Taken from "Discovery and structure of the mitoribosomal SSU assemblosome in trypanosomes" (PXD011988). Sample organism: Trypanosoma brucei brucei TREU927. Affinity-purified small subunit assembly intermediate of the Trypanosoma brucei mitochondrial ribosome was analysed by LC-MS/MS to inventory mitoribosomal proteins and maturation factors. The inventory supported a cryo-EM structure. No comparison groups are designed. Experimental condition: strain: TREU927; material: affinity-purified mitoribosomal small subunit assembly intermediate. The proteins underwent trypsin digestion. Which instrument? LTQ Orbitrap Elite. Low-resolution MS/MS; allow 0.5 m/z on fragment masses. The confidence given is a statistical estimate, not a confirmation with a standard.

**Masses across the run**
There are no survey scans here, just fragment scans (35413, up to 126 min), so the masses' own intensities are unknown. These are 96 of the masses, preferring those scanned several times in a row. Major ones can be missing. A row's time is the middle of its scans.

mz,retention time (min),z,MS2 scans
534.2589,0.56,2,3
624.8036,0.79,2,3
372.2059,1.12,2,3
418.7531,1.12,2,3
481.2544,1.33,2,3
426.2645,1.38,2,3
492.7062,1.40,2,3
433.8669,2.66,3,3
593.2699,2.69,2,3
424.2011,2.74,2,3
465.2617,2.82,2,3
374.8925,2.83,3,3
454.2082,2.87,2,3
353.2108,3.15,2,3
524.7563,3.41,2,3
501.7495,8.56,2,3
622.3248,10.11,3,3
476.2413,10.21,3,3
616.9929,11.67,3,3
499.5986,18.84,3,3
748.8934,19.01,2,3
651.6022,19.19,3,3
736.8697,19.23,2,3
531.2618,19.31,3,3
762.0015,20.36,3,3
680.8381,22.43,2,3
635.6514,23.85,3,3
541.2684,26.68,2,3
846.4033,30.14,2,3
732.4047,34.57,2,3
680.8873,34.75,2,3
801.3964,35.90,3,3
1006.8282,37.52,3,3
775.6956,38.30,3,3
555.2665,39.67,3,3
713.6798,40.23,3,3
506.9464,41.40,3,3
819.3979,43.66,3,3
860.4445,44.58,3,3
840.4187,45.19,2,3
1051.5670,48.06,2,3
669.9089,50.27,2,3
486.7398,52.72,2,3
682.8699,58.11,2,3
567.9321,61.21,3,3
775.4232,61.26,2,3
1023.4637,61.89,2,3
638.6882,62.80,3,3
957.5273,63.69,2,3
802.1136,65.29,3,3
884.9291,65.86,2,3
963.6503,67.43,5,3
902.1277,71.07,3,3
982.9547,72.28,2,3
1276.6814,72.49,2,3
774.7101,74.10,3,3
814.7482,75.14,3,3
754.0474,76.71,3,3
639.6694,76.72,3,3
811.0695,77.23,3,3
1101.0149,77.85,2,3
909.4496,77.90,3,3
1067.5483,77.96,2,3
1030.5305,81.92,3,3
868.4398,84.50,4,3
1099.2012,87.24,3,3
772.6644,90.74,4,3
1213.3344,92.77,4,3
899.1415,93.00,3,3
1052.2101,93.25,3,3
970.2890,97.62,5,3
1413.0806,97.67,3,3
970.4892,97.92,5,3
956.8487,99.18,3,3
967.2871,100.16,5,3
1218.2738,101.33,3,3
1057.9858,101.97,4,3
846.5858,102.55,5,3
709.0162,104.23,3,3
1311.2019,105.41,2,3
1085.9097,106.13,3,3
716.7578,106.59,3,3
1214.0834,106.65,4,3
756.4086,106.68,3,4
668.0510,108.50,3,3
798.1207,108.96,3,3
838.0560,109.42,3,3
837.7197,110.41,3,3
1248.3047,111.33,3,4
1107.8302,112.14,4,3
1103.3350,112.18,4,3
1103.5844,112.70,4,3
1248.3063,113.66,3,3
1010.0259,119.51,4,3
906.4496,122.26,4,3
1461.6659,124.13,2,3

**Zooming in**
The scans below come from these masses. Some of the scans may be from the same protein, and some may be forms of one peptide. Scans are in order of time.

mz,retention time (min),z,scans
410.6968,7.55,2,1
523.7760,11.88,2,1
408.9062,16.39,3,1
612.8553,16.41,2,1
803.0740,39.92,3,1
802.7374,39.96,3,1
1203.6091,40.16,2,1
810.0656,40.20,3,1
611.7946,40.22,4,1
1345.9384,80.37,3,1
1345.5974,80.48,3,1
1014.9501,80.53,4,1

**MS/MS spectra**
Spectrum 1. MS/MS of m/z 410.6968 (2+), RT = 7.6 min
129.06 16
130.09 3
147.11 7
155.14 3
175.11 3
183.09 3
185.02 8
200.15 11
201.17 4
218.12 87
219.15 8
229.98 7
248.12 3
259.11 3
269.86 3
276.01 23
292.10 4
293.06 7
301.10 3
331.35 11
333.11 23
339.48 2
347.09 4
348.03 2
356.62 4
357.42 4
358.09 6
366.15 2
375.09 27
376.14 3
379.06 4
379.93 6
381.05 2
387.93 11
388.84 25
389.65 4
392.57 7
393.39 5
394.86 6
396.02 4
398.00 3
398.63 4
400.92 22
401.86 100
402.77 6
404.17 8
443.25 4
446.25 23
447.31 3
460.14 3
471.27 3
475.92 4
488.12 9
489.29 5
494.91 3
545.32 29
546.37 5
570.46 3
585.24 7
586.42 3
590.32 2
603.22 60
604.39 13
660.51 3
Proposed peptide: C[+57.0215]DVLDAK
Estimated probability: 0.99
Could also be: -
Protein: tRNA pseudouridine synthase A, putative (Tb10.70.0780, Q38AZ7)
Matched peaks: y1 +K at 147.11 | y2 +A at 218.12 | y3 +D at 333.11 | y4 +L at 446.25 | y5 +V at 545.32 | b2 +C[+57.0215]D at 276.01 | b3 +V at 375.09 | b4 +L at 488.12 | b5 +D at 603.22 | y1-H2O at 129.06 | y2-H2O at 200.15 | b5-H2O at 585.24 | a2 at 248.12 | a3 at 347.09 | p-H2O^2+ at 401.86 | b3 M+1 at 376.14 | y4 M+1 at 447.31 | y5 M+1 at 546.37 | b5-H2O M+1 at 586.42 | b5 M+1 at 604.39

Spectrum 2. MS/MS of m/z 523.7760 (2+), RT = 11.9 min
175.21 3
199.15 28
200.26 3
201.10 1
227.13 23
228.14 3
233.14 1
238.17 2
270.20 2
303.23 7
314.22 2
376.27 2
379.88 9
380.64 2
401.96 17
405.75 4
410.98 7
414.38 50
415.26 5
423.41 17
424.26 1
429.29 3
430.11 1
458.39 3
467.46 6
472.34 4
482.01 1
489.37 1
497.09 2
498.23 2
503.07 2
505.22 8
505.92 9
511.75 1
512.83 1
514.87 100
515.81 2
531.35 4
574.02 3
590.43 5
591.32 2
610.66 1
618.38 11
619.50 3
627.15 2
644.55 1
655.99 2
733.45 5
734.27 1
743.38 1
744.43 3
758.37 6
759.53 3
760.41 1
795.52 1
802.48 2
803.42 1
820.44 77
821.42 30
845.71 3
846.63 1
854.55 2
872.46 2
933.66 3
Proposed peptide: LLSDSEVQR
Estimated probability: 0.99
Could also be: -
Protein: tRNA pseudouridine synthase A, putative (Tb10.70.0780, Q38AZ7)
Matched peaks: y1 +R at 175.21 | y2 +Q at 303.23 | y4 +EV at 531.35 | y5 +S at 618.38 | y6 +D at 733.45 | y7 +S at 820.44 | y8 +L at 933.66 | y8^2+ at 467.46 | b2 +LL at 227.13 | b3 +S at 314.22 | b4 +D at 429.29 | b7 +SEV at 744.43 | b8 +Q at 872.46 | y7-H2O at 802.48 | y7-H2O^2+ at 401.96 | a2 at 199.15 | p-H2O^2+ at 514.87 | b4 M+1 at 430.11 | y5 M+1 at 619.50 | y6 M+1 at 734.27 | y7 M+1 at 821.42

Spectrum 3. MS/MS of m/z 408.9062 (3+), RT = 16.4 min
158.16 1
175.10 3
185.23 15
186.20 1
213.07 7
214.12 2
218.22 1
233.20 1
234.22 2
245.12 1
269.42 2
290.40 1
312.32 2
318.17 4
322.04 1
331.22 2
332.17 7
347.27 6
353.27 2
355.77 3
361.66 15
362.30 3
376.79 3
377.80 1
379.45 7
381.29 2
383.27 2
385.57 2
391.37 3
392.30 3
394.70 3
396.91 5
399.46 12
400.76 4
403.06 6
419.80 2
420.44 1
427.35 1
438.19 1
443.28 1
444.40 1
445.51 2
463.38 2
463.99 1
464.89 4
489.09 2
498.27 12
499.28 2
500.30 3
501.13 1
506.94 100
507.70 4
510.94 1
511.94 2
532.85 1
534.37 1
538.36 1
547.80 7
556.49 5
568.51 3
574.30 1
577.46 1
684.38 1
Proposed peptide: LVSSGGSVHLLR
Estimated probability: 0.99
Could also be: -
Protein: tRNA pseudouridine synthase A, putative (Tb10.70.0780, Q38AZ7)
Matched peaks: y1 +R at 175.10 | y7^2+ at 391.37 | y9^2+ +SG at 463.38 | y10^2+ +S at 506.94 | y11^2+ +V at 556.49 | b2 +LV at 213.07 | a2 at 185.23 | y10-NH3^2+ or y10-H2O^2+ at 498.27

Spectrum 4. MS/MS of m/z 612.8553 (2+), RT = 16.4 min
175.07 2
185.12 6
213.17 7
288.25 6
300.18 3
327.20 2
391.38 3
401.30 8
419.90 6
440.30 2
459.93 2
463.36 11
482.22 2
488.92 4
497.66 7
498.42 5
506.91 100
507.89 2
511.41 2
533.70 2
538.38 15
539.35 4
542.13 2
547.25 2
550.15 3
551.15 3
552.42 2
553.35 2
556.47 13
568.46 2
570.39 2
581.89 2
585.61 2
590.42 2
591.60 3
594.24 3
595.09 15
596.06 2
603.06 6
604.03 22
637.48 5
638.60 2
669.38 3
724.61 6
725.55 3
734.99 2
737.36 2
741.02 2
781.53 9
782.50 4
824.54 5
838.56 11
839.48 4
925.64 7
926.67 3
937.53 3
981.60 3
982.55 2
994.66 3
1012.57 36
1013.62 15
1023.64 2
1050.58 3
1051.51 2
The same neutral mass as scan 3, at another charge and at about the same time. Recurring here: that scan's b2, y7^2+, y9^2+, y10^2+ and y11^2+.
Proposed peptide: LVSSGGSVHLLR
Estimated probability: 0.99
Could also be: -
Protein: tRNA pseudouridine synthase A, putative (Tb10.70.0780, Q38AZ7)
Matched peaks: y2 +LR at 288.25 | y3 +L at 401.30 | y4 +H at 538.38 | y5 +V at 637.48 | y6 +S at 724.61 | y7 +G at 781.53 | y7^2+ at 391.38 | y8 +G at 838.56 | y8^2+ at 419.90 | y9 +S at 925.64 | y9^2+ at 463.36 | y10 +S at 1012.57 | y10^2+ at 506.91 | y11^2+ +V at 556.47 | b2 +LV at 213.17 | b3 +S at 300.18 | b9 at 824.54 | b10 +L at 937.53 | b11 +L at 1050.58 | y10-H2O at 994.66 | b7-H2O at 570.39 | b8-H2O at 669.38 | p-H2O^2+ at 604.03 | y4 M+1 at 539.35 | y5 M+1 at 638.60 | y6 M+1 at 725.55 | y7 M+1 at 782.50 | y8 M+1 at 839.48 | y9 M+1 at 926.67 | y10 M+1 at 1013.62 | b11 M+1 at 1051.51

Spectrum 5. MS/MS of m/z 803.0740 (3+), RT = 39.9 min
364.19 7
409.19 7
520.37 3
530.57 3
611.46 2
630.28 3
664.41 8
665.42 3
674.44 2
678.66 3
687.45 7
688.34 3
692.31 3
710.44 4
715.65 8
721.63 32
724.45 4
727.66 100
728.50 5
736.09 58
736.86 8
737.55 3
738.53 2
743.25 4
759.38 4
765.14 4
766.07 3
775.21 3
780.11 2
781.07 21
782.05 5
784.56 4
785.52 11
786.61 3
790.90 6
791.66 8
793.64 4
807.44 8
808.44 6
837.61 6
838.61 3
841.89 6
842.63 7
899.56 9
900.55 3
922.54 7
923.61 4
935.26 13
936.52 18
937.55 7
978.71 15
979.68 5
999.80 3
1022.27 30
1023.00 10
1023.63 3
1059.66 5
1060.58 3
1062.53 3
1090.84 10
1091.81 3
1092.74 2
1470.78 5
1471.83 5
Proposed peptide: IIHSSADLVPGGSIHDPVSDFSR with an M+1 precursor
Estimated probability: 0.99
Could also be: -
Protein: tRNA pseudouridine synthase A, putative (Tb10.70.0780, Q38AZ7)
Matched peaks: y3 +FSR at 409.19 | y5 +SD at 611.46 | y6 +V at 710.44 | y7 +P at 807.44 | y8 +D at 922.54 | y9 +H at 1059.66 | y11^2+ +SI at 630.28 | y13^2+ +GG at 687.45 | y14 +P at 1470.78 | y14^2+ at 736.09 | y15^2+ +V at 785.52 | y16^2+ +L at 841.89 | y17^2+ +D at 899.56 | y18^2+ +A at 935.26 | y19^2+ +S at 978.71 | y20^2+ +S at 1022.27 | y21^2+ +H at 1090.84 | y21^3+ at 727.66 | b3 +IIH at 364.19 | b7 at 724.45 | b8 +L at 837.61 | b9 +V at 936.52 | b14^2+ at 674.44 | b20^2+ at 999.80 | y6-H2O at 692.31 | y21-H2O^3+ at 721.63 | b5-H2O at 520.37 | b16-H2O^2+ at 791.66 | b8 M+1 at 838.61 | y8 M+1 at 923.61 | b9 M+1 at 937.55 | y9 M+1 at 1060.58 | y14 M+1 at 1471.83

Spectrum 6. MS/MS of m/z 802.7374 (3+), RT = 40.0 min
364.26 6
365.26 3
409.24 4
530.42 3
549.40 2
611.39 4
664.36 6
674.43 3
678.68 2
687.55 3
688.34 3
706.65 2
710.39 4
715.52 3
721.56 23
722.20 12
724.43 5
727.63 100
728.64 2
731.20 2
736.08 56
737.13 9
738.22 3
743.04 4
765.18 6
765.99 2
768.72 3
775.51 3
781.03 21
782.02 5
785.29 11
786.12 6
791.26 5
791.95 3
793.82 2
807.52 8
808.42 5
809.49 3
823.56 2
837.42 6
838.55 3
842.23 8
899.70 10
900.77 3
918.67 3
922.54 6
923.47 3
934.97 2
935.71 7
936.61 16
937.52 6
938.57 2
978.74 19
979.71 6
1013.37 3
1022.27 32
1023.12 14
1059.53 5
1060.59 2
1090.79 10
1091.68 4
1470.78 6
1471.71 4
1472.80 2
Proposed peptide: IIHSSADLVPGGSIHDPVSDFSR
Estimated probability: 0.99
Could also be: -
Protein: tRNA pseudouridine synthase A, putative (Tb10.70.0780, Q38AZ7)
Matched peaks: y3 +FSR at 409.24 | y5 +SD at 611.39 | y6 +V at 710.39 | y7 +P at 807.52 | y8 +D at 922.54 | y9 +H at 1059.53 | y9^2+ at 530.42 | y13^2+ at 687.55 | y14 +P at 1470.78 | y14^2+ at 736.08 | y15^2+ +V at 785.29 | y16^2+ +L at 842.23 | y17^2+ +D at 899.70 | y18^2+ +A at 934.97 | y19^2+ +S at 978.74 | y20^2+ +S at 1022.27 | y21^3+ +H at 727.63 | b3 +IIH at 364.26 | b7 at 724.43 | b8 +L at 837.42 | b9 +V at 936.61 | b14^2+ at 674.43 | b15^2+ +H at 743.04 | y21-H2O^3+ at 721.56 | b9-H2O at 918.67 | y21^2+ or b11 at 1090.79 | y7 M+1 at 808.42 | b8 M+1 at 838.55 | y8 M+1 at 923.47 | b9 M+1 at 937.52 | y9 M+1 at 1060.59 | y14 M+1 at 1471.71

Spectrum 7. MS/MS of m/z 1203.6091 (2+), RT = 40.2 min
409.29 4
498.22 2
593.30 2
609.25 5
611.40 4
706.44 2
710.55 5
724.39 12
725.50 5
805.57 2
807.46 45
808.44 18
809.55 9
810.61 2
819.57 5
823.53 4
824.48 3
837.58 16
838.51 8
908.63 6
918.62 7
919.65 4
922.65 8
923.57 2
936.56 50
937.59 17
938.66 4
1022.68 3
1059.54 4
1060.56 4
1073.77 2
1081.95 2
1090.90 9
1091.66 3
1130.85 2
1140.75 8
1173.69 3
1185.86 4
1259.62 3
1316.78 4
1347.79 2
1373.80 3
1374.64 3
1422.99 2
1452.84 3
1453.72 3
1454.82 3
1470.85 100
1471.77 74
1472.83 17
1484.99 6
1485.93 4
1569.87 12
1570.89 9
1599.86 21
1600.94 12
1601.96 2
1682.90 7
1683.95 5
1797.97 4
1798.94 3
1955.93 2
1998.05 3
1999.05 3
The same neutral mass as scan 6, in a different charge state and at about the same time. Shared peaks include scan 6's b9, y3, y5, y6, y7, y8, y9 and y14.
Proposed peptide: IIHSSADLVPGGSIHDPVSDFSR
Estimated probability: 0.99
Could also be: -
Protein: tRNA pseudouridine synthase A, putative (Tb10.70.0780, Q38AZ7)
Matched peaks: y3 +FSR at 409.29 | y5 +SD at 611.40 | y6 +V at 710.55 | y7 +P at 807.46 | y8 +D at 922.65 | y9 +H at 1059.54 | y11 +SI at 1259.62 | y12 +G at 1316.78 | y13 +G at 1373.80 | y14 +P at 1470.85 | y15 +V at 1569.87 | y16 +L at 1682.90 | y17 +D at 1797.97 | y19 +SA at 1955.93 | b7 at 724.39 | b8 +L at 837.58 | b9 +V at 936.56 | b14 at 1347.79 | b15 +H at 1484.99 | b16 +D at 1599.86 | b20 at 1998.05 | y5-H2O at 593.30 | y14-H2O at 1452.84 | b7-H2O at 706.44 | b8-H2O at 819.57 | b9-H2O at 918.62 | a9 at 908.63 | y21^2+ or b11 at 1090.90 | b7 M+1 at 725.50 | y7 M+1 at 808.44 | b8 M+1 at 838.51 | b9-H2O M+1 at 919.65 | y8 M+1 at 923.57 | b9 M+1 at 937.59 | y14 M+1 at 1471.77 | b15 M+1 at 1485.93 | y15 M+1 at 1570.89 | b16 M+1 at 1600.94 | y16 M+1 at 1683.95 | y17 M+1 at 1798.94 | b20 M+1 at 1999.05

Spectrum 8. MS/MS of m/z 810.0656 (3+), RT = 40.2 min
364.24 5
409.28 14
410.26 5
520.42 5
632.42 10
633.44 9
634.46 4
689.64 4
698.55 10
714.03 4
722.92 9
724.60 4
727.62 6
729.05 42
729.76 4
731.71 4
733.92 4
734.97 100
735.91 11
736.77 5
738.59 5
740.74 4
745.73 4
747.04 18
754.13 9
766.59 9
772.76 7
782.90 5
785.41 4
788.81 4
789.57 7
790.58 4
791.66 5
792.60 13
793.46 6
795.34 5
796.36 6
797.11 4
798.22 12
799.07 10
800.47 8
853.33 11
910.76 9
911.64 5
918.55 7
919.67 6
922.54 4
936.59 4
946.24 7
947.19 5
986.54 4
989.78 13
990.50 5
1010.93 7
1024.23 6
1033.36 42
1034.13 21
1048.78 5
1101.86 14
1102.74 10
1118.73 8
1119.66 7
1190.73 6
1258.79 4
Relative to scan 7, this peptide measures about 21.97 Da heavier. The peaks in common include scan 7's b7, b9 and y3.
Proposed peptide: IIHSSADLVPGGSIHDPVSDFSR plus a sodium ion in place of a proton (+21.982 Da), site not determined
Estimated probability: 0.90
Could also be: -
Protein: tRNA pseudouridine synthase A, putative (Tb10.70.0780, Q38AZ7)
Matched peaks: y3 +FSR at 409.28 | y13^2+ at 698.55 | y14^2+ +P at 747.04 | y15^2+ +V at 796.36 | y16^2+ +L at 853.33 | y17^2+ +D at 910.76 | y18^2+ +A at 946.24 | y19^2+ +S at 989.78 | y20^2+ +S at 1033.36 | y21^2+ +H at 1101.86 | y21^3+ at 734.97 | b3 +IIH at 364.24 | b7 at 724.60 | b9 +LV at 936.59 | b16^2+ at 800.47 | y11-H2O^2+ at 632.42 | y22-H2O^3+ at 766.59 | b5-H2O at 520.42 | b9-H2O at 918.55 | y3 M+1 at 410.26

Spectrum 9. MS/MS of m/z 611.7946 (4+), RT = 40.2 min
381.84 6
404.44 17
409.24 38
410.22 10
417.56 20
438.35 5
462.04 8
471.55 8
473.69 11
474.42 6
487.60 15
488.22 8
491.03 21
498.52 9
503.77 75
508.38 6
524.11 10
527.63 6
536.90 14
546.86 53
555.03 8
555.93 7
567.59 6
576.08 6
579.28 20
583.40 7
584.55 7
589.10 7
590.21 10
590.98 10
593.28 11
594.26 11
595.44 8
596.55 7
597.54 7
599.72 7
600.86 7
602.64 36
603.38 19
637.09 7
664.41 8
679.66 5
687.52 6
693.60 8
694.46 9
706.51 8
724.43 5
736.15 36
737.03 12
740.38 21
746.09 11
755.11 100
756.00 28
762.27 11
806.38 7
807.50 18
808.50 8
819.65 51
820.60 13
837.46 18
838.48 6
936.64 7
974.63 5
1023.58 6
Proposed peptide: no reliable match

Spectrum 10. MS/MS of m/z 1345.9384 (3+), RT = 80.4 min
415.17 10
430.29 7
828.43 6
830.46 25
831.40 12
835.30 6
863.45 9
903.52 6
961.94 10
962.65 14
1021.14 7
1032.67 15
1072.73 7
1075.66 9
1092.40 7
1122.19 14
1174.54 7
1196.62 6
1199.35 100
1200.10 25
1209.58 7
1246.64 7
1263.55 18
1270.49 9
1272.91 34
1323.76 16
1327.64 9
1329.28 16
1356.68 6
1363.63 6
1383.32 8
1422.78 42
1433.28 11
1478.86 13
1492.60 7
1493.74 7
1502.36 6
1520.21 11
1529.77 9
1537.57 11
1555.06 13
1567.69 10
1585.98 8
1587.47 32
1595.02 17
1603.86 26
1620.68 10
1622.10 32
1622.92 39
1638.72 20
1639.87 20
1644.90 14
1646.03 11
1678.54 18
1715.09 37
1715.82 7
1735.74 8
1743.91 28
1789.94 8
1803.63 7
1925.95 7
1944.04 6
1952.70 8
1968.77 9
Proposed peptide: DLSSFGGQADTLADLFPDGSHDGSPSGEEIAMPSTDPWK with an M+1 precursor
Estimated probability: 0.85
Could also be: -
Protein: tRNA pseudouridine synthase A, putative (Tb10.70.0780, Q38AZ7)
Matched peaks: y3 +PWK at 430.29 | y7 at 830.46 | y9 +AM at 1032.67 | y15 at 1644.90 | y19^2+ at 1021.14 | y23^2+ at 1199.35 | y24^2+ +F at 1272.91 | y25^2+ +L at 1329.28 | y28^2+ +LAD at 1478.86 | y31^2+ +ADT at 1622.10 | y33^2+ +GQ at 1715.09 | b9 at 863.45 | b13 at 1263.55 | b16 +DLF at 1638.72 | b17 +P at 1735.74 | b30^2+ at 1502.36 | b31^2+ +A at 1537.57 | b36^2+ at 1803.63 | y29-H2O^2+ at 1520.21 | b12-H2O at 1174.54 | b13-NH3 at 1246.64 | b16-H2O at 1620.68 | y7 M+1 at 831.40 | b16 M+1 at 1639.87 | y15 M+1 at 1646.03

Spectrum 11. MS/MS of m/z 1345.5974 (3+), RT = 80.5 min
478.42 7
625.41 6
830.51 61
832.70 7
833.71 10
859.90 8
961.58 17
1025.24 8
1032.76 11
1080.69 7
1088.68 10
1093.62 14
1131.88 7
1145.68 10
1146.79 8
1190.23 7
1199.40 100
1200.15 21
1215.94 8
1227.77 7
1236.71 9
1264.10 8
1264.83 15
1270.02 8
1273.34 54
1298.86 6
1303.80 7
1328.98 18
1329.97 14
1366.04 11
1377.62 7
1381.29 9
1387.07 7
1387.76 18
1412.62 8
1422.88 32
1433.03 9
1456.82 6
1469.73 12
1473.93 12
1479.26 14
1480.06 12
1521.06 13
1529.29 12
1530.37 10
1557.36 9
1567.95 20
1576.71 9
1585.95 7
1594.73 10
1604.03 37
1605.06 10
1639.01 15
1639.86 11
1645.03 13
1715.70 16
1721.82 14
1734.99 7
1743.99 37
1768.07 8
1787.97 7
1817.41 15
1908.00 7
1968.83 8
Proposed peptide: DLSSFGGQADTLADLFPDGSHDGSPSGEEIAMPSTDPWK
Estimated probability: 0.90
Could also be: -
Protein: tRNA pseudouridine synthase A, putative (Tb10.70.0780, Q38AZ7)
Matched peaks: y7 at 830.51 | y8 +M at 961.58 | y9 +A at 1032.76 | y10 +I at 1145.68 | y15 at 1645.03 | y23^2+ at 1199.40 | y26^2+ +DLF at 1387.07 | y37^3+ at 1270.02 | b16 at 1639.01 | b19 +PDG at 1908.00 | b28^2+ at 1381.29 | y23-H2O^2+ at 1190.23 | y26-H2O^2+ at 1377.62 | b15-H2O at 1473.93 | y10 M+1 at 1146.79 | b16 M+1 at 1639.86

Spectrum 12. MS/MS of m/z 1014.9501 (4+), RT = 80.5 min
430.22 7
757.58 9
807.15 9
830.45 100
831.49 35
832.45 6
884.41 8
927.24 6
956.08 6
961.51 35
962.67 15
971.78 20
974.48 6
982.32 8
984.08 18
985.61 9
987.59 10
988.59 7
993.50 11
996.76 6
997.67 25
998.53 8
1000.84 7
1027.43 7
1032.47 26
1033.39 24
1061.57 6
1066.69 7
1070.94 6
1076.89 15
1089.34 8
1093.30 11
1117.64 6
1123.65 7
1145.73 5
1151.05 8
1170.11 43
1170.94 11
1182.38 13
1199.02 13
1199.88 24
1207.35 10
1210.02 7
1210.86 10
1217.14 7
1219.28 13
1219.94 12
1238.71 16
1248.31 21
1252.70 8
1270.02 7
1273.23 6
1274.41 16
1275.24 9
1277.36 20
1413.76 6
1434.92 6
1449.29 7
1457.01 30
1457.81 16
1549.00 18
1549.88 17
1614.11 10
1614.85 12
Proposed peptide: no peptide assigned

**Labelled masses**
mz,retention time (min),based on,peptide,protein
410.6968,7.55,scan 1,C[+57.0215]DVLDAK,"tRNA pseudouridine synthase A, putative (Q38AZ7)"
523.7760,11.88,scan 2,LLSDSEVQR,"tRNA pseudouridine synthase A, putative (Q38AZ7)"
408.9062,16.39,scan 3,LVSSGGSVHLLR,"tRNA pseudouridine synthase A, putative (Q38AZ7)"
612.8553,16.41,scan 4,LVSSGGSVHLLR,"tRNA pseudouridine synthase A, putative (Q38AZ7)"
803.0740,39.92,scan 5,IIHSSADLVPGGSIHDPVSDFSR with an M+1 precursor,"tRNA pseudouridine synthase A, putative (Q38AZ7)"
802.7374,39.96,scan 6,IIHSSADLVPGGSIHDPVSDFSR,"tRNA pseudouridine synthase A, putative (Q38AZ7)"
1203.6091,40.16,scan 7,IIHSSADLVPGGSIHDPVSDFSR,"tRNA pseudouridine synthase A, putative (Q38AZ7)"
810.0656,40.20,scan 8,"IIHSSADLVPGGSIHDPVSDFSR, carrying a sodium ion in place of a proton (+21.982 Da) at an undetermined site","tRNA pseudouridine synthase A, putative (Q38AZ7)"
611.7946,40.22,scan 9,unknown,-
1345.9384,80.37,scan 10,DLSSFGGQADTLADLFPDGSHDGSPSGEEIAMPSTDPWK with an M+1 precursor,"tRNA pseudouridine synthase A, putative (Q38AZ7)"
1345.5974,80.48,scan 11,DLSSFGGQADTLADLFPDGSHDGSPSGEEIAMPSTDPWK,"tRNA pseudouridine synthase A, putative (Q38AZ7)"
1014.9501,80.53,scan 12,unknown,-

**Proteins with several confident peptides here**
- Scans 1, 2, 3, 4, 5, 6, 7, 8, 10 and 11: 5 peptides of tRNA pseudouridine synthase A, putative (Tb10.70.0780, Q38AZ7). These scans cover residues 231-239, 248-293, 305-327 and 337-348 of its 688 residues.